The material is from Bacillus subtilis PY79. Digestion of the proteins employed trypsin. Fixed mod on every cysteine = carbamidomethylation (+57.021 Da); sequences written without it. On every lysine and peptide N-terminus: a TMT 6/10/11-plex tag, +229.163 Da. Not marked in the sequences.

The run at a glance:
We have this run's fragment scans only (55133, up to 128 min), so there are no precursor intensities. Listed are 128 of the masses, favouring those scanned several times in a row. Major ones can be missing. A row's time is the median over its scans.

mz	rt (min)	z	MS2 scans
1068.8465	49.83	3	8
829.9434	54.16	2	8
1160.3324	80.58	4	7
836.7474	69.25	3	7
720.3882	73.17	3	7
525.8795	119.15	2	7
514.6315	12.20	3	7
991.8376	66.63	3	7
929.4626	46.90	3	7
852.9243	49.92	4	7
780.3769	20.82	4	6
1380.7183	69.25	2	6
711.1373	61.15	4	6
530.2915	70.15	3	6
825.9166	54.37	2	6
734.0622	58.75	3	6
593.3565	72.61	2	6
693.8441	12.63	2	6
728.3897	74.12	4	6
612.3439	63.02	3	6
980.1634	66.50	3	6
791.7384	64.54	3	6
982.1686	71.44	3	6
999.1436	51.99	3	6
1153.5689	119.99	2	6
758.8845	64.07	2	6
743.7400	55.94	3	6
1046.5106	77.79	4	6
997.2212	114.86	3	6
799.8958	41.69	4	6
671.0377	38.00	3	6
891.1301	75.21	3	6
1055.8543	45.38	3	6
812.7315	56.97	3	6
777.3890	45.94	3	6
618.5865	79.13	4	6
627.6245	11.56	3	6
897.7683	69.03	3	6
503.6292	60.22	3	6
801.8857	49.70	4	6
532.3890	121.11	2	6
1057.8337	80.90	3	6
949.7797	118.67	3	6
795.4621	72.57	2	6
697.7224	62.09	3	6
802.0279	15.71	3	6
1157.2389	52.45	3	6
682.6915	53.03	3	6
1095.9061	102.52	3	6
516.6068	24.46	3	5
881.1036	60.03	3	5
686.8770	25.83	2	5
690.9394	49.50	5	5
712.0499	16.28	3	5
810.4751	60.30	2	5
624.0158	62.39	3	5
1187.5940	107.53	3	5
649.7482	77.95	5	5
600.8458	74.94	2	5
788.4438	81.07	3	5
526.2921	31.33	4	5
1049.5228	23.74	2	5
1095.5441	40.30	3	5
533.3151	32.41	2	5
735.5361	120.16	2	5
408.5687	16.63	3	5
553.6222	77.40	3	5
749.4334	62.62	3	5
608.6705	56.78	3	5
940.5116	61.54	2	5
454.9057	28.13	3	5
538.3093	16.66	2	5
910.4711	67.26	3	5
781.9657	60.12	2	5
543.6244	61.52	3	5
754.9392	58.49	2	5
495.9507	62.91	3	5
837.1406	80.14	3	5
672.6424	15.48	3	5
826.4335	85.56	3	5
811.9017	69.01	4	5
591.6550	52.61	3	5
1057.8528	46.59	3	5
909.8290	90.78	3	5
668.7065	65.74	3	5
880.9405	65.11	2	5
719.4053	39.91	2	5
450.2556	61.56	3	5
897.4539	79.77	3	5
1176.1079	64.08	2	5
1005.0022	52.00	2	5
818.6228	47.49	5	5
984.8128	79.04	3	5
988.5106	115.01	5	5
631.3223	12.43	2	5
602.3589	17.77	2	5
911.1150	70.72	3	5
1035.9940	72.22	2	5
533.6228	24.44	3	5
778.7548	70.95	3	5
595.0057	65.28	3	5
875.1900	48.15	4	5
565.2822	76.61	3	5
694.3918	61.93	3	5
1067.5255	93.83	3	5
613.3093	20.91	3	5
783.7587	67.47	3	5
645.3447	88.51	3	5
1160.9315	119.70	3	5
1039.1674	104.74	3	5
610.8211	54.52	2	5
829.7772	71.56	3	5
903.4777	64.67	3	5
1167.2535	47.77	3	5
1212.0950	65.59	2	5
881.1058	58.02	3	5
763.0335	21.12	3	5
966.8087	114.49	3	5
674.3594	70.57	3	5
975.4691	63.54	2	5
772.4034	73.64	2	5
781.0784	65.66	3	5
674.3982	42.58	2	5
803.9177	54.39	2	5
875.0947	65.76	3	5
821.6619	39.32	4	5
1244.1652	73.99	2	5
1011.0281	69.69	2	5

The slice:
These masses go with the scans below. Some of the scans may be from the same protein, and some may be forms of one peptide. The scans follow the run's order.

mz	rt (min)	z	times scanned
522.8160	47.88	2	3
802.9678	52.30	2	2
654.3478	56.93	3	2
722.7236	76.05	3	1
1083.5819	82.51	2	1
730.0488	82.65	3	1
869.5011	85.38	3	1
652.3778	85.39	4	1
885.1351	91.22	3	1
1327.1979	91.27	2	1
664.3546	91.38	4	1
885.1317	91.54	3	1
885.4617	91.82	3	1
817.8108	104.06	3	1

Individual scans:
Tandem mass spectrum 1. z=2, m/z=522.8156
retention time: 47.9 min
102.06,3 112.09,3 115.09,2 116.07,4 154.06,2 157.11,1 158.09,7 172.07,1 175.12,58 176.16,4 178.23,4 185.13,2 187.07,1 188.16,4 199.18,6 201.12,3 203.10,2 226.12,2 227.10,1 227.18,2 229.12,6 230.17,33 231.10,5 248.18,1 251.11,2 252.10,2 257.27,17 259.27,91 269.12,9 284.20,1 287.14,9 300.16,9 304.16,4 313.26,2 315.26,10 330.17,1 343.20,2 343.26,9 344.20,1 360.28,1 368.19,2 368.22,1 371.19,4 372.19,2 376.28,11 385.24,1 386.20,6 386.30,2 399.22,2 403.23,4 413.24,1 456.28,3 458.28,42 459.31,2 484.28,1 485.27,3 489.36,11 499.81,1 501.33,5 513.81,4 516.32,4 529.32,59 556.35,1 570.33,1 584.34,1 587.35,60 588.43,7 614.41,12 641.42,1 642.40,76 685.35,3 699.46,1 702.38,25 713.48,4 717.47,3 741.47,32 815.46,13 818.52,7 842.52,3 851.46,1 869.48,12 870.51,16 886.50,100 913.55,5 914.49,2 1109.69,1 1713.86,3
ID: IDAIVER (very strong, 99%)
From: Malate dehydrogenase (mdh, P49814)
Annotated peaks: imm(E) at 102.06; imm(R-17) at 112.09; y1-18 at 157.11; y1-17 at 158.09; y1 at 175.12; int. AI at 185.13; int. DA at 187.07; int. VE-28 at 201.12; int. VE at 229.12; intact tag at 230.17; int. AIV at 284.20; y2-17 at 287.14; int. DAI at 300.16; y2 at 304.16; a1 at 315.26; b1 at 343.26; y3-17 at 386.20; int. DAIV at 399.22; y3 at 403.23; int. AIVE at 413.24; b2 at 458.28; a3 at 501.33; parent-18(2+) at 513.81; y4 at 516.32; b3 at 529.32; y5-17 at 570.33; y5 at 587.35; a4 at 614.41; b4 at 642.40; y6-17 at 685.35; y6 at 702.38; a5 at 713.48; b5 at 741.47; a6 at 842.52; b6 at 870.51

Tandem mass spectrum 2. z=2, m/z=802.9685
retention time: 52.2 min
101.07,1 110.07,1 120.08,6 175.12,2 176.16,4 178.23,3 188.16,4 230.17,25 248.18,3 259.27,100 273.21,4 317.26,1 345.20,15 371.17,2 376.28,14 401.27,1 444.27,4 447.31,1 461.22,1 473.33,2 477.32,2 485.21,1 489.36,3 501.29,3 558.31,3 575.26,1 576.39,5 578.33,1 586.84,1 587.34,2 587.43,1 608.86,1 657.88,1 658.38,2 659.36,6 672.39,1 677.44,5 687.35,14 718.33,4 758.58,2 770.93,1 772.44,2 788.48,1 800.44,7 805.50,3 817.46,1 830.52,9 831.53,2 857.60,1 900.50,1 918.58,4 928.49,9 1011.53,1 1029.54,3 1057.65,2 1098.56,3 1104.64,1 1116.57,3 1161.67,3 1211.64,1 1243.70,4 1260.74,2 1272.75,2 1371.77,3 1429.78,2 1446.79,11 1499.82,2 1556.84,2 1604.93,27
ID: DVGGELQTSIK (very strong, 99%)
From: Uncharacterized membrane protein YhaH (yhaH, O07516)
Annotated peaks: imm(Q) at 101.07; intact tag at 230.17; b1 at 345.20; y1 at 376.28; b2 at 444.27; y2 at 489.36; b3 at 501.29; b4 at 558.31; y3 at 576.39; a5 at 659.36; y4 at 677.44; b5 at 687.35; a6 at 772.44; y5-17 at 788.48; b6 at 800.44; y5 at 805.50; a7 at 900.50; y6 at 918.58; b7 at 928.49; b8-18 at 1011.53; b8 at 1029.54; b9-18 at 1098.56; y8 at 1104.64; b9 at 1116.57; y9 at 1161.67; b10-18 at 1211.64; y10-17 at 1243.70; y10 at 1260.74; parent at 1604.93

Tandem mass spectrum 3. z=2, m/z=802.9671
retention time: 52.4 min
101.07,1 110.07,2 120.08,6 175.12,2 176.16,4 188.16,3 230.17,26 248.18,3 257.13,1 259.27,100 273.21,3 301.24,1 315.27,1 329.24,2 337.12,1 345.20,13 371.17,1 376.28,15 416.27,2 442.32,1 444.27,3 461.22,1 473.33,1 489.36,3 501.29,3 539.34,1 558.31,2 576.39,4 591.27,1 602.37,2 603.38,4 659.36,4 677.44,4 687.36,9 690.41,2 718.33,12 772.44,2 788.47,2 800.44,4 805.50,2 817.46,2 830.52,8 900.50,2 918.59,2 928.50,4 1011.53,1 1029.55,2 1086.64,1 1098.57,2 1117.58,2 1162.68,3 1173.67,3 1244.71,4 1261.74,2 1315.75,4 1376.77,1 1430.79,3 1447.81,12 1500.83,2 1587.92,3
The same precursor as scan 2 and at about the same time. Shared peaks include scan 2's b7, b8, y1, y2, y3, y4, y5 and y6.
ID: DVGGELQTSIK (very strong, 99%)
From: Uncharacterized membrane protein YhaH (yhaH, O07516)
Annotated peaks: imm(Q) at 101.07; intact tag at 230.17; b1 at 345.20; y1 at 376.28; a2 at 416.27; b2 at 444.27; y2 at 489.36; b3 at 501.29; b4 at 558.31; y3 at 576.39; a5 at 659.36; y4 at 677.44; b5 at 687.36; a6 at 772.44; y5-17 at 788.47; b6 at 800.44; y5 at 805.50; a7 at 900.50; y6 at 918.59; b7 at 928.50; b8-18 at 1011.53; b8 at 1029.55; y8-18 at 1086.64; b9-18 at 1098.57

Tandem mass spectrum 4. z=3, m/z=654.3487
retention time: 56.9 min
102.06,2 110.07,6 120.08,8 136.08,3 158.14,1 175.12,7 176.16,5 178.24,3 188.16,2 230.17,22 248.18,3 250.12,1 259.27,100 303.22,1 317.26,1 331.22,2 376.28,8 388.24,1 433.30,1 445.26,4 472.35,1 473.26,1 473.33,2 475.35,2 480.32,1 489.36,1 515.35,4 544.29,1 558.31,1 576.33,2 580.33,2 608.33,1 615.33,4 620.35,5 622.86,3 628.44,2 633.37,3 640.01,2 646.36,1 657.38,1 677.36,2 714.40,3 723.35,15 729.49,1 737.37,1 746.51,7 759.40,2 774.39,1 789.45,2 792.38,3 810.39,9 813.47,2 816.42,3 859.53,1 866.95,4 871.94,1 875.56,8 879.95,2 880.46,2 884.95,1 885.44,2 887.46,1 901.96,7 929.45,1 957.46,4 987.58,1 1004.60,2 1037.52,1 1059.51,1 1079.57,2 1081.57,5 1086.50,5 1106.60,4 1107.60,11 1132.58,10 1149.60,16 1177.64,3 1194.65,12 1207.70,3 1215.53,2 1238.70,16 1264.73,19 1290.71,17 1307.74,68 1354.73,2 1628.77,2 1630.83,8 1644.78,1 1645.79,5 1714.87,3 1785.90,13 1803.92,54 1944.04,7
ID: TNYDSFEETIKR (very strong, 99%)
From: Uncharacterized membrane protein YhaH (yhaH, O07516)
Annotated peaks: imm(E) at 102.06; imm(F) at 120.08; imm(Y) at 136.08; y1 at 175.12; intact tag at 230.17; a1 at 303.22; b1 at 331.22; b2 at 445.26; y2-17 at 515.35; a3 at 580.33; b3 at 608.33; y3-17 at 628.44; y9(2+) at 677.36; b4 at 723.35; y4-17 at 729.49; y4 at 746.51; b5-18 at 792.38; b5 at 810.39; y5 at 875.56; a6 at 929.45; b6 at 957.46; y6-17 at 987.58; y6 at 1004.60; b7 at 1086.50; b8 at 1215.53; y8 at 1238.70; y11 at 1630.83

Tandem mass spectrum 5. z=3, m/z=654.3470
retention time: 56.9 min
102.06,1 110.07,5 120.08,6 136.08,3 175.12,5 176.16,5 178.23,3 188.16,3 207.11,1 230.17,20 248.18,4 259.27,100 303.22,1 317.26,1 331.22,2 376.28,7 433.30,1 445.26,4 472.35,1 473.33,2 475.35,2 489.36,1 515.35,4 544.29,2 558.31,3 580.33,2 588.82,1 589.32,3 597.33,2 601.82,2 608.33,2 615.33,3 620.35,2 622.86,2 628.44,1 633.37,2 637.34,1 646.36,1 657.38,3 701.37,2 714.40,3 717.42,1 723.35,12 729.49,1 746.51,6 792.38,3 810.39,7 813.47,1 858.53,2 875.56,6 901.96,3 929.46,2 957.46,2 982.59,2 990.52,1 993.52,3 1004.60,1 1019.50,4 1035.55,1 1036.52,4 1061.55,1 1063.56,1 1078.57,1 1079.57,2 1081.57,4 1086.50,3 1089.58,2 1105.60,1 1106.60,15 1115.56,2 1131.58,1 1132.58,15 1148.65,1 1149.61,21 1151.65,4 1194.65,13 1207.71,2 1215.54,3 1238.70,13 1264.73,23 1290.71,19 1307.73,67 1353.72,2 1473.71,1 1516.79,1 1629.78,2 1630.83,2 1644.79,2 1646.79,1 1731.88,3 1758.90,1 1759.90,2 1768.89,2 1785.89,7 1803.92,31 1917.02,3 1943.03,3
The same precursor as scan 4 and at about the same time. Recurring here: that scan's b7, b8, y1, y4, y5, y6, y8 and y11.
ID: TNYDSFEETIKR (strong, 90%)
From: Uncharacterized membrane protein YhaH (yhaH, O07516)
Annotated peaks: imm(E) at 102.06; imm(F) at 120.08; imm(Y) at 136.08; y1 at 175.12; intact tag at 230.17; a1 at 303.22; b1 at 331.22; b2 at 445.26; y2-17 at 515.35; a3 at 580.33; b3 at 608.33; y3-17 at 628.44; b4 at 723.35; y4-17 at 729.49; y4 at 746.51; b5-18 at 792.38; b5 at 810.39; y5-17 at 858.53; y5 at 875.56; a6 at 929.46; b6 at 957.46; y6 at 1004.60; b7 at 1086.50; b8 at 1215.54; y8 at 1238.70; y9 at 1353.72; y10 at 1516.79; y11 at 1630.83

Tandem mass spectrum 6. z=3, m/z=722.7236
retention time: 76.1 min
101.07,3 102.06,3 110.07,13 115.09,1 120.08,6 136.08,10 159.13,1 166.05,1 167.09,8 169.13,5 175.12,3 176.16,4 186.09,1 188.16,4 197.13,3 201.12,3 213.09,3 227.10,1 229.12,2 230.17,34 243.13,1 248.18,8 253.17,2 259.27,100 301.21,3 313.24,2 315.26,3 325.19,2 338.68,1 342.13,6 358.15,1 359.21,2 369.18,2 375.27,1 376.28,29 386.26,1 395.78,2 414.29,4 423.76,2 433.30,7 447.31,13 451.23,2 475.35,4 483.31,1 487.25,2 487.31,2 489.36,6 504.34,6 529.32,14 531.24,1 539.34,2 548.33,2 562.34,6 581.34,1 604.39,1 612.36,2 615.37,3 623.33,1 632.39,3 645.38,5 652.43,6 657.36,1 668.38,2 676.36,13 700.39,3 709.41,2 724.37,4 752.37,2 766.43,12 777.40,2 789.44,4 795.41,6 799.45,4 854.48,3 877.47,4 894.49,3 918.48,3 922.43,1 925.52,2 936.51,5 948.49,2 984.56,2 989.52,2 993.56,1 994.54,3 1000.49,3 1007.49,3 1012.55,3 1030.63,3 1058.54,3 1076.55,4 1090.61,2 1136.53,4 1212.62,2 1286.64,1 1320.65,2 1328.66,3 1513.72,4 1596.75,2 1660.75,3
ID: ALDM[+15.9949]LEASPVQGFDAK (very strong, 99%)
From: Malate dehydrogenase (mdh, P49814)
Annotated peaks: imm(Q) at 101.07; imm(E) at 102.06; imm(F) at 120.08; intact tag at 230.17; b1 at 301.21; int. PVQ at 325.19; y1 at 376.28; b2 at 414.29; y2 at 447.31; b3 at 529.32; y3 at 562.34; b4-64 at 612.36; b4 at 676.36; y4 at 709.41; y5 at 766.43; b5 at 789.44; b6-64 at 854.48; y6-17 at 877.47; y6 at 894.49; b6 at 918.48; b7-64 at 925.52; b7 at 989.52; y7 at 993.56; b8-64 at 1012.55; b8-18 at 1058.54; b8 at 1076.55; y8 at 1090.61

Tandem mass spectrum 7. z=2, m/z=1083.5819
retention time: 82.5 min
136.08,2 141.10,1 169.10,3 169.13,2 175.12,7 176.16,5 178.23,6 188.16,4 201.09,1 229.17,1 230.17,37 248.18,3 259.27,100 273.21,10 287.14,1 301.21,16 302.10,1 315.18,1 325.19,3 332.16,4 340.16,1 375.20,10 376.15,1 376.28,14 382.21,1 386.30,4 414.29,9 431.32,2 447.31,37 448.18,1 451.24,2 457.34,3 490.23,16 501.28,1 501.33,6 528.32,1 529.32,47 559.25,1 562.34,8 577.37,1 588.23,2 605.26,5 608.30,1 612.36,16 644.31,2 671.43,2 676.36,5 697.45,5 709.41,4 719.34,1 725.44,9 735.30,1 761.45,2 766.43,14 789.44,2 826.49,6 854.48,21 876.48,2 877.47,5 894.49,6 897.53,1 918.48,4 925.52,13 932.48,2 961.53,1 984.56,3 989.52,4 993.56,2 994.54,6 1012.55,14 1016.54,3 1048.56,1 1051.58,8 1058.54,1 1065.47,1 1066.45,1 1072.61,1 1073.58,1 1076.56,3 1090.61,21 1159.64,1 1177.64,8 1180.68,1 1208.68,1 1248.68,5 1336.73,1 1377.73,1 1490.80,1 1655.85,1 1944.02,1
The same neutral mass as scan 6, in a different charge state, but 6 min later. Shared peaks include that scan's y1, y2, y3, y4, y5, y6, y7 and y8.
ID: ALDM[+15.9949]LEASPVQGFDAK (very strong, 99%)
From: Malate dehydrogenase (mdh, P49814)
Annotated peaks: int. EA at 201.09; intact tag at 230.17; a1 at 273.21; b1 at 301.21; int. PVQ at 325.19; int. LDM[+15.9949] at 376.15; y1 at 376.28; int. PVQG at 382.21; a2 at 386.30; b2 at 414.29; y2 at 447.31; int. QGFD at 448.18; a3 at 501.33; b3 at 529.32; y3 at 562.34; b4-64 at 612.36; int. PVQGFD at 644.31; b4 at 676.36; y4 at 709.41; b5-64 at 725.44; a5 at 761.45; y5 at 766.43; b5 at 789.44; b6-64 at 854.48; y6-18 at 876.48; y6-17 at 877.47; y6 at 894.49; b6 at 918.48; b7-64 at 925.52; a7 at 961.53; b7 at 989.52; y7 at 993.56; b8-64 at 1012.55; a8 at 1048.56; parent-64(2+) at 1051.58; b8-18 at 1058.54; y8-18 at 1072.61; y8-17 at 1073.58; b8 at 1076.56; y8 at 1090.61; y9-18 at 1159.64; y9 at 1177.64; b10-64 at 1208.68; y10 at 1248.68; b11-64 at 1336.73; y11 at 1377.73; y12 at 1490.80; b14-64 at 1655.85

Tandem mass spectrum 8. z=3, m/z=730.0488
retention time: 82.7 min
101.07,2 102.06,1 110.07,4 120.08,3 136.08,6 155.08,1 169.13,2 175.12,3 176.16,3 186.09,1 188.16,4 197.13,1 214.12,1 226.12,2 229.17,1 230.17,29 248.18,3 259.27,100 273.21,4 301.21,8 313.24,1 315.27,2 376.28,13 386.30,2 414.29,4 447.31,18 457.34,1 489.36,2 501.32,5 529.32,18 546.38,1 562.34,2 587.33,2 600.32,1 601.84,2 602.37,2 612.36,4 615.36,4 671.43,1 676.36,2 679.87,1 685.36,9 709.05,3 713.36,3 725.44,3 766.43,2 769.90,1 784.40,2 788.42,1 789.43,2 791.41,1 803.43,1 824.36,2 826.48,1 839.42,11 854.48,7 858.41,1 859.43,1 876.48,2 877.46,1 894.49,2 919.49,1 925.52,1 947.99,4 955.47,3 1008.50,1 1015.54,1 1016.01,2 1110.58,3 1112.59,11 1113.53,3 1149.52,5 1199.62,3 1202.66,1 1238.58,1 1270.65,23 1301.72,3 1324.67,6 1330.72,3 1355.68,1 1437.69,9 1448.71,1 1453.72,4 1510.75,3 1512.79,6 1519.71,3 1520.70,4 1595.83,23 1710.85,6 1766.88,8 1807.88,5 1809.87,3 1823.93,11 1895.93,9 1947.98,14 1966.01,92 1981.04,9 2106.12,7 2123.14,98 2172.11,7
ID: none found

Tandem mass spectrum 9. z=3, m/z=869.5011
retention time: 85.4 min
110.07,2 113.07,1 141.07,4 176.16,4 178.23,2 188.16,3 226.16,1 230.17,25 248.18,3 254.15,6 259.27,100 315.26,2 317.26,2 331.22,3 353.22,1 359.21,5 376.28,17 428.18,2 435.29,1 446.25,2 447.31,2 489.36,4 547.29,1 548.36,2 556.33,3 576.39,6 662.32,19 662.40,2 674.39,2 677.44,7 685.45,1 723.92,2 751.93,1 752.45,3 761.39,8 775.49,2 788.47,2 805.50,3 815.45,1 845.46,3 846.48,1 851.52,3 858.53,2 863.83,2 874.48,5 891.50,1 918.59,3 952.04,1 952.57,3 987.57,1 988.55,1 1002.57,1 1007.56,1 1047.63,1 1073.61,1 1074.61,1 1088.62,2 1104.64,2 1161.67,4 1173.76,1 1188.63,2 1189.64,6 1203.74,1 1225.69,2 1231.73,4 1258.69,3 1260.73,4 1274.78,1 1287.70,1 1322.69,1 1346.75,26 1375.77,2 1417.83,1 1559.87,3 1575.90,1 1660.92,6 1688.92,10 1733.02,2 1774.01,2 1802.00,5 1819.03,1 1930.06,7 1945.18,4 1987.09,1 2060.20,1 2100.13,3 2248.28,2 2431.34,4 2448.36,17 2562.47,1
Relative to scan 2, this peptide measures about 1001.56 Da heavier. Recurring here: that scan's y2, y3, y4, y5, y6, y8, y9 and y10. Shifted by that mass: that scan's b1 to 1346.75 (b8 here), b4 to 1559.87 (b11 here), b5 to 1688.92 (b12 here), b6 to 1802.00 (b13 here), b7 to 1930.06 (b14 here).
ID: ESTDVIKDVGGELQTSIK (very strong, 99%)
From: Uncharacterized membrane protein YhaH (yhaH, O07516)
Annotated peaks: intact tag at 230.17; a1 at 331.22; b1 at 359.21; y1 at 376.28; b2 at 446.25; y2 at 489.36; b3 at 547.29; y3 at 576.39; b4 at 662.32; y4 at 677.44; int. DVIK at 685.45; b10(2+) at 751.93; b5 at 761.39; y5-17 at 788.47; y5 at 805.50; a6 at 846.48; parent-17(3+) at 863.83; b6 at 874.48; y6 at 918.59; y7 at 1047.63; y8 at 1104.64; y9 at 1161.67; a7 at 1203.74; b7 at 1231.73; y10 at 1260.73; b8 at 1346.75; y11 at 1375.77; b11 at 1559.87; a12 at 1660.92; b12 at 1688.92; y12 at 1733.02; a13 at 1774.01; b13 at 1802.00; b14 at 1930.06; y14 at 1945.18; y15 at 2060.20; b16-18 at 2100.13; y17 at 2248.28

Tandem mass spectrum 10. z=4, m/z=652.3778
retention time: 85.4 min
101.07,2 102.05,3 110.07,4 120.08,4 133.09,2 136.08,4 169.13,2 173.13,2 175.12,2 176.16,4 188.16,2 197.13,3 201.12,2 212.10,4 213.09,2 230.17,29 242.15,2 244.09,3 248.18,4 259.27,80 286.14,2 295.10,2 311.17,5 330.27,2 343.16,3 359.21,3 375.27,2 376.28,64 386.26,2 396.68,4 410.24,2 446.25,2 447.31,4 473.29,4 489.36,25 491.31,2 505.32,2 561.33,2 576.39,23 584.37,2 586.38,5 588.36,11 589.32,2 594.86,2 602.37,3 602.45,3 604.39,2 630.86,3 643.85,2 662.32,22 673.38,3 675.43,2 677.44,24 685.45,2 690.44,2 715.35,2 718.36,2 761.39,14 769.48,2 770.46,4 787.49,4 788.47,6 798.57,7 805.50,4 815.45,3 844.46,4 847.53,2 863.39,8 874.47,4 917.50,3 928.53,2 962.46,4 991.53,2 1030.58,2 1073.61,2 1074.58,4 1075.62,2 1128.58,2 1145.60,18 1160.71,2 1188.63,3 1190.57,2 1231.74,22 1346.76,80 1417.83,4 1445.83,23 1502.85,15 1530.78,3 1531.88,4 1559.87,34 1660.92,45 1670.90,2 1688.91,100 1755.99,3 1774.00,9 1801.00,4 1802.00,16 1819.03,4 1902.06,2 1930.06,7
Same neutral mass as scan 9, at another charge and at about the same time. Recurring here: scan 9's b12, b13, b14, y1, y2, y3, y4 and y5.
ID: ESTDVIKDVGGELQTSIK (very strong, 99%)
From: Uncharacterized membrane protein YhaH (yhaH, O07516)
Annotated peaks: imm(Q) at 101.07; imm(E) at 102.05; int. SI-28 at 173.13; int. SI at 201.12; intact tag at 230.17; int. LQ at 242.15; int. GGE at 244.09; int. VGGE at 343.16; b1 at 359.21; y1 at 376.28; b2 at 446.25; int. KD at 473.29; y2 at 489.36; y3 at 576.39; int. IKD at 586.38; b4 at 662.32; y4 at 677.44; int. DVIK at 685.45; b5 at 761.39; y5-18 at 787.49; y5-17 at 788.47; y5 at 805.50; b6 at 874.47; b7 at 1231.74; b8 at 1346.76; a9 at 1417.83; b9 at 1445.83; b10 at 1502.85; a11 at 1531.88; b11 at 1559.87; a12 at 1660.92; b12-18 at 1670.90; b12 at 1688.91; a13 at 1774.00; b13 at 1802.00; a14 at 1902.06; b14 at 1930.06

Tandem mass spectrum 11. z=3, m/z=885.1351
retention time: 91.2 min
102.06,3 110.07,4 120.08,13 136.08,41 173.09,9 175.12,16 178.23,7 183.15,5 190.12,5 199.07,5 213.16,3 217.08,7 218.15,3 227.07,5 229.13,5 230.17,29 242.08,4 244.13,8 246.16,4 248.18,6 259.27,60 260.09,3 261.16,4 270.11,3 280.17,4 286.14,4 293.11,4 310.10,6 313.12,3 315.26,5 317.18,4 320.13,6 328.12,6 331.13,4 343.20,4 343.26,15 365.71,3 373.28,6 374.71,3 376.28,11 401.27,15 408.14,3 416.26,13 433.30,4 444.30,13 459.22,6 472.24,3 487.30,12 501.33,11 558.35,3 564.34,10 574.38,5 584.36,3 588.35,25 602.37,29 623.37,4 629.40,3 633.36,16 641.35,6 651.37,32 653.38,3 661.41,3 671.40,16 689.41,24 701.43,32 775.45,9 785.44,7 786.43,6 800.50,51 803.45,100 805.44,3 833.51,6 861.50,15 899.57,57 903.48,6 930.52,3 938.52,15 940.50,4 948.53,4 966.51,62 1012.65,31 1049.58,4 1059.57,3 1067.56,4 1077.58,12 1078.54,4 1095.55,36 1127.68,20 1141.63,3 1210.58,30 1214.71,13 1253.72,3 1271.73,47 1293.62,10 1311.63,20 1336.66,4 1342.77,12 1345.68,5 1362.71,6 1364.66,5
ID: ITGTSNYEDTAGSDIVVITAGIAR (very strong, 99%)
From: Malate dehydrogenase (mdh, P49814)
Annotated peaks: imm(E) at 102.06; imm(Y) at 136.08; int. TA at 173.09; y1 at 175.12; int. DT-18 at 199.07; int. IV at 213.16; int. DT at 217.08; y2-17 at 229.13; intact tag at 230.17; int. GSD-18 at 242.08; y2 at 246.16; int. GSD at 260.09; int. YE at 293.11; a1 at 315.26; int. AGSD at 331.13; int. ITAG at 343.20; b1 at 343.26; int. YED at 408.14; y4 at 416.26; b2 at 444.30; y5 at 487.30; b3 at 501.33; a4 at 574.38; b4-18 at 584.36; y6 at 588.35; b4 at 602.37; a5 at 661.41; b5-18 at 671.40; b5 at 689.41; y7 at 701.43; a6 at 775.45; b6-18 at 785.44; y8 at 800.50; b6 at 803.45; y9 at 899.57; a7 at 938.52; b7 at 966.51; y10 at 1012.65; a8 at 1067.56; b8-17 at 1078.54; b8 at 1095.55; y11 at 1127.68; b9 at 1210.58; y12 at 1214.71; y13-18 at 1253.72; y13 at 1271.73; b10-18 at 1293.62; b10 at 1311.63; y14 at 1342.77; b11-18 at 1364.66

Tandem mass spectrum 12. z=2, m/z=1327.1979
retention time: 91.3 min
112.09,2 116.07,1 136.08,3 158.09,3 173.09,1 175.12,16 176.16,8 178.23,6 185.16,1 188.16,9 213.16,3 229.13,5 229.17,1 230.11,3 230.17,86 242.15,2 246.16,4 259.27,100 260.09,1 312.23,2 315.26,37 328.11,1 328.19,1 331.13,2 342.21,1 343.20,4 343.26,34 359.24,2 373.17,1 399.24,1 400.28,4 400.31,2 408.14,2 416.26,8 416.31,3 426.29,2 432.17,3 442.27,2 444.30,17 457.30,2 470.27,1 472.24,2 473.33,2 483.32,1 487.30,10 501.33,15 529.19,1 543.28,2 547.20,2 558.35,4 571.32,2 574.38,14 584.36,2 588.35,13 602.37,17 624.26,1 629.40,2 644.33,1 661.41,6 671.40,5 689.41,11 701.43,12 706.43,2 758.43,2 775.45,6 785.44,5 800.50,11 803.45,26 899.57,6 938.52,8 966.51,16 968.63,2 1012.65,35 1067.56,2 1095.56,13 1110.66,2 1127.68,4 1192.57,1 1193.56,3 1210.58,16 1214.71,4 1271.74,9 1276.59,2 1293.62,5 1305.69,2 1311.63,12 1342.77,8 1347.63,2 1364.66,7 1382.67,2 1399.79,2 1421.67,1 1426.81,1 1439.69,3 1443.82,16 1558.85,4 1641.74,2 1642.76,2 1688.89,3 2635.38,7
The same neutral mass as scan 11, at another charge and at about the same time. Shared peaks include scan 11's y7, y8, y9, y10, y11, y12, y13 and y14.
ID: ITGTSNYEDTAGSDIVVITAGIAR (very strong, 99%)
From: Malate dehydrogenase (mdh, P49814)
Annotated peaks: imm(R-17) at 112.09; imm(Y) at 136.08; y1-17 at 158.09; int. TA at 173.09; y1 at 175.12; int. IV-28 at 185.16; int. IV at 213.16; y2-17 at 229.13; int. TAG at 230.11; intact tag at 230.17; int. AGI at 242.15; y2 at 246.16; int. GSD at 260.09; int. IVV at 312.23; a1 at 315.26; int. DIV at 328.19; int. AGSD at 331.13; y3-17 at 342.21; int. ITAG at 343.20; b1 at 343.26; y3 at 359.24; int. GSDI at 373.17; y4-17 at 399.24; int. YED at 408.14; y4 at 416.26; a2 at 416.31; b2-18 at 426.29; b2 at 444.30; y5-17 at 470.27; a3 at 473.33; b3-18 at 483.32; y5 at 487.30; b3 at 501.33; y6-17 at 571.32; a4 at 574.38; b4-18 at 584.36; y6 at 588.35; b4 at 602.37; a5 at 661.41; b5-18 at 671.40; b5 at 689.41; y7 at 701.43; a6 at 775.45; b6-18 at 785.44; y8 at 800.50; b6 at 803.45; y9 at 899.57; a7 at 938.52; b7 at 966.51; y10 at 1012.65; a8 at 1067.56; b8 at 1095.56; y11-17 at 1110.66; y11 at 1127.68; b9-18 at 1192.57; b9-17 at 1193.56; b9 at 1210.58; y12 at 1214.71; y13 at 1271.74; b10-18 at 1293.62; b10 at 1311.63; y14 at 1342.77; b11-18 at 1364.66; b11 at 1382.67; b12-18 at 1421.67; b12 at 1439.69; y15 at 1443.82; y16 at 1558.85; b14 at 1641.74

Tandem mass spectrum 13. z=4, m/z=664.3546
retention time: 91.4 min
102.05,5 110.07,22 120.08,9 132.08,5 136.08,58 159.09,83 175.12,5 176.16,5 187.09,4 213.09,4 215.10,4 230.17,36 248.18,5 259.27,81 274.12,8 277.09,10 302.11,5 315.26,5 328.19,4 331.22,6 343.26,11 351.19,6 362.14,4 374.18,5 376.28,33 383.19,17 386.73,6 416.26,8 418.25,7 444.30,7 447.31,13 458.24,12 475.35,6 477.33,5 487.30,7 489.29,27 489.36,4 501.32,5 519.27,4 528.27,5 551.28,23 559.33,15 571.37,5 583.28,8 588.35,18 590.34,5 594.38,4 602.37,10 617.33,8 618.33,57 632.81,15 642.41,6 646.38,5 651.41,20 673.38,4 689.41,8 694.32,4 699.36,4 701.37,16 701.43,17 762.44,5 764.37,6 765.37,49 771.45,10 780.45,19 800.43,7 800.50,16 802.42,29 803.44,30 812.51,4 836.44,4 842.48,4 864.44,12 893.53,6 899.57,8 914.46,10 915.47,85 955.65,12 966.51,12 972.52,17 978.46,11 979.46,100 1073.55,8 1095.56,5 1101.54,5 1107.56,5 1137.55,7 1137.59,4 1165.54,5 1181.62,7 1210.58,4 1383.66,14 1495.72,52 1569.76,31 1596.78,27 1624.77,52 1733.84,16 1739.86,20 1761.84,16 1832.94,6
ID: ITGTSNYEDTAGSDIVVITAGIAR picked at isotope +1 (very strong, 99%)
From: Malate dehydrogenase (mdh, P49814)
Annotated peaks: imm(E) at 102.05; imm(Y) at 136.08; y1 at 175.12; intact tag at 230.17; a1 at 315.26; b1 at 343.26; y4 at 416.26; b2 at 444.30; y5 at 487.30; b3 at 501.32; y6 at 588.35; b4 at 602.37; b5 at 689.41; y7 at 701.43; y8 at 800.50; b6 at 803.44; y9 at 899.57; b7 at 966.51; b8 at 1095.56; b9 at 1210.58; y18-18 at 1832.94

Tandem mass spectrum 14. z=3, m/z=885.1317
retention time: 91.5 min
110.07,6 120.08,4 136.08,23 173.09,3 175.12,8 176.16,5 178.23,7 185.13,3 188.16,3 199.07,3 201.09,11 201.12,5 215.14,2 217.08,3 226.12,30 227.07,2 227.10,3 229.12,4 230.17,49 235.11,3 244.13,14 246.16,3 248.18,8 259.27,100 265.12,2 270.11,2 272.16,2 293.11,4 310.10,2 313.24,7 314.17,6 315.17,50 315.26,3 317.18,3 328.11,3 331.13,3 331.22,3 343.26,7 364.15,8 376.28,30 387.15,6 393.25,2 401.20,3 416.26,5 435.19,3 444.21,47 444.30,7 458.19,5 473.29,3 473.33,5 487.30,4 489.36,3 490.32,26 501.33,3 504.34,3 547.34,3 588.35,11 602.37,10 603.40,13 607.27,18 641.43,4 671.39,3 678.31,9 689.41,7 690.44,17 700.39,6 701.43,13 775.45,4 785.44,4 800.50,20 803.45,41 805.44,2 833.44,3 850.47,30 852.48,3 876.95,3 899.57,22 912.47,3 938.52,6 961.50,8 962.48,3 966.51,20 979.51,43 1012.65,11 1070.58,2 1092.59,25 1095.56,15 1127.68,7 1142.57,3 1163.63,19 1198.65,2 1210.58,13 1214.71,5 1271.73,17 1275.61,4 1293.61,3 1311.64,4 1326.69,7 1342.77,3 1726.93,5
Same neutral mass as scan 12, in a different charge state and at about the same time. Recurring here: scan 12's y7, y8, y9, y10, y11, y12, y13 and y14.
ID: ITGTSNYEDTAGSDIVVITAGIAR (very strong, 99%)
From: Malate dehydrogenase (mdh, P49814)
Annotated peaks: imm(Y) at 136.08; y1 at 175.12; intact tag at 230.17; y2 at 246.16; a1 at 315.26; int. AGSD at 331.13; b1 at 343.26; y4 at 416.26; b2 at 444.30; a3 at 473.33; y5 at 487.30; b3 at 501.33; y6 at 588.35; b4 at 602.37; b5-18 at 671.39; b5 at 689.41; y7 at 701.43; a6 at 775.45; b6-18 at 785.44; y8 at 800.50; b6 at 803.45; y9 at 899.57; a7 at 938.52; b7 at 966.51; y10 at 1012.65; b8 at 1095.56; y11 at 1127.68; b9 at 1210.58; y12 at 1214.71; y13 at 1271.73; b10-18 at 1293.61; b10 at 1311.64; y14 at 1342.77

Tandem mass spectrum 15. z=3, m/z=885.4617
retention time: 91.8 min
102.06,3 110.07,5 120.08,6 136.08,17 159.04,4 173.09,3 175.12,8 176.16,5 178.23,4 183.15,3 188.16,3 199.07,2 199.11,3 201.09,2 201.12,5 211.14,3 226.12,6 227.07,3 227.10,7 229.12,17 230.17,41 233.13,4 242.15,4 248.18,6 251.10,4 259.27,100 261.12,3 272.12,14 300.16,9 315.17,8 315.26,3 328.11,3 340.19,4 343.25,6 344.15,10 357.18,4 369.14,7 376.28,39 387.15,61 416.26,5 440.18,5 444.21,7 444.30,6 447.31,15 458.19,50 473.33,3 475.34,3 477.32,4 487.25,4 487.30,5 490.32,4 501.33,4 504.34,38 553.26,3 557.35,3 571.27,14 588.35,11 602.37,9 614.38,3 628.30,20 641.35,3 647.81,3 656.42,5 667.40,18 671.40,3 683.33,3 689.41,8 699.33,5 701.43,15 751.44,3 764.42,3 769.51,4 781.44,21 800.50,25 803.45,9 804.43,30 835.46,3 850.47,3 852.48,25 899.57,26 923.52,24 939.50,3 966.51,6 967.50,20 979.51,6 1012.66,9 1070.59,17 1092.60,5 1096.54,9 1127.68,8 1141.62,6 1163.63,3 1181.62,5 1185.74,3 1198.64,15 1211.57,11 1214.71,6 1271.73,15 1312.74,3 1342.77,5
Compared with scan 11, the neutral mass is about 0.98 Da heavier. The peaks in common include scan 11's y7, y8, y9, y10, y11, y12, y13 and y14. Moved by the same mass: that scan's b6 to 804.43, b7 to 967.50, b8 to 1096.54, b9 to 1211.57.
ID: ITGTSN[+0.9840]YEDTAGSDIVVITAGIAR (very strong, 98%)
From: Malate dehydrogenase (mdh, P49814)
Annotated peaks: imm(E) at 102.06; imm(Y) at 136.08; y1 at 175.12; intact tag at 230.17; int. AGI at 242.15; a1 at 315.26; b1 at 343.25; y4 at 416.26; b2 at 444.30; a3 at 473.33; y5 at 487.30; b3 at 501.33; y6 at 588.35; b4 at 602.37; b5-18 at 671.40; b5 at 689.41; y7 at 701.43; y8 at 800.50; b6 at 804.43; y9 at 899.57; a7 at 939.50; b7 at 967.50; y10 at 1012.66; b8 at 1096.54; y11 at 1127.68; b9 at 1211.57; y12 at 1214.71; y13 at 1271.73; y14 at 1342.77

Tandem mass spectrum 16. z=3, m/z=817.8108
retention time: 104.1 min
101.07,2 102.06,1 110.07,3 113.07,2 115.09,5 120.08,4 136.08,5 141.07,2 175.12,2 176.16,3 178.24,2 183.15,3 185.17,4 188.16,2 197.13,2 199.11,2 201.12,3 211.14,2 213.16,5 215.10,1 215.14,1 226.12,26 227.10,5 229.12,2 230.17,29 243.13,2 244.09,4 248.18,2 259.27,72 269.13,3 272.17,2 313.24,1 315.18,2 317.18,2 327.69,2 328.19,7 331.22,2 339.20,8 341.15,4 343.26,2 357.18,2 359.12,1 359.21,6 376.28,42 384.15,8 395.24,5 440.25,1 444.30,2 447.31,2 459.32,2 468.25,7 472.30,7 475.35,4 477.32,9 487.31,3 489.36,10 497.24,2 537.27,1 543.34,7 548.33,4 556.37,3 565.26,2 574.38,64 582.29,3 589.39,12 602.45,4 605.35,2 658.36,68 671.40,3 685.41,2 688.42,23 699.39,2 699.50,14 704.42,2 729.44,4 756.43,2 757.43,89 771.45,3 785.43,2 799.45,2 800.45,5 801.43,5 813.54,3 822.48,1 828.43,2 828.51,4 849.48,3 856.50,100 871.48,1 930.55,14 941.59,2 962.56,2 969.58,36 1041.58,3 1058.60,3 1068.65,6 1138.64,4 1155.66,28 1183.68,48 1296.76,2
ID: ELADVVLVDIPQLENPTK (very strong, 99%)
From: Malate dehydrogenase (mdh, P49814)
Annotated peaks: imm(Q) at 101.07; imm(E) at 102.06; int. IP-28 at 183.15; int. VL-28 at 185.17; int. PT at 199.11; int. DI-28 at 201.12; int. IP at 211.14; int. VL at 213.16; int. DV at 215.10; int. LE-28 at 215.14; int. PQ at 226.12; int. DI at 229.12; intact tag at 230.17; int. LE at 243.13; int. EN at 244.09; int. LVD at 328.19; a1 at 331.22; int. IPQ at 339.20; int. ENP at 341.15; int. LEN at 357.18; b1 at 359.21; y1 at 376.28; a2 at 444.30; y2-18 at 459.32; int. PQLE at 468.25; b2 at 472.30; y2 at 477.32; b3 at 543.34; y3-18 at 556.37; y3 at 574.38; int. PQLEN at 582.29; b4 at 658.36; y4-17 at 671.40; y4 at 688.42; a5 at 729.44; b5 at 757.43; y5-18 at 799.45; a6 at 828.51; b6 at 856.50; y6 at 930.55; a7 at 941.59; b7 at 969.58; y7-17 at 1041.58; y7 at 1058.60; b8 at 1068.65; y8-17 at 1138.64; y8 at 1155.66; b9 at 1183.68; b10 at 1296.76

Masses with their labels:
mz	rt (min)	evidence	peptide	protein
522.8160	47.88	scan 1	IDAIVER	mdh
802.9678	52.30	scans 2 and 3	DVGGELQTSIK	yhaH
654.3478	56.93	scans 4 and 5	TNYDSFEETIKR	yhaH
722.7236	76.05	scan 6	ALDM[+15.9949]LEASPVQGFDAK	mdh
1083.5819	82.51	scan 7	ALDM[+15.9949]LEASPVQGFDAK	mdh
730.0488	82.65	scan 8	unknown	-
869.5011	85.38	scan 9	ESTDVIKDVGGELQTSIK	yhaH
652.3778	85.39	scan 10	ESTDVIKDVGGELQTSIK	yhaH
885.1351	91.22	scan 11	ITGTSNYEDTAGSDIVVITAGIAR	mdh
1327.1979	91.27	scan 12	ITGTSNYEDTAGSDIVVITAGIAR	mdh
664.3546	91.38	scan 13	ITGTSNYEDTAGSDIVVITAGIAR picked at isotope +1	mdh
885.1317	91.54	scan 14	ITGTSNYEDTAGSDIVVITAGIAR	mdh
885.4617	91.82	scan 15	ITGTSN[+0.9840]YEDTAGSDIVVITAGIAR	mdh
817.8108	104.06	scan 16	ELADVVLVDIPQLENPTK	mdh

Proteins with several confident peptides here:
- Scans 1, 6, 7, 11, 12, 13, 14, 15 and 16: 4 peptides of Malate dehydrogenase (mdh, P49814). These scans cover residues 28-45, 48-87 and 207-213 of its 312 residues.
- Scans 2, 3, 4, 5, 9 and 10: 3 peptides of Uncharacterized membrane protein YhaH (yhaH, O07516). These scans cover residues 39-50 and 68-85 of its 118 residues.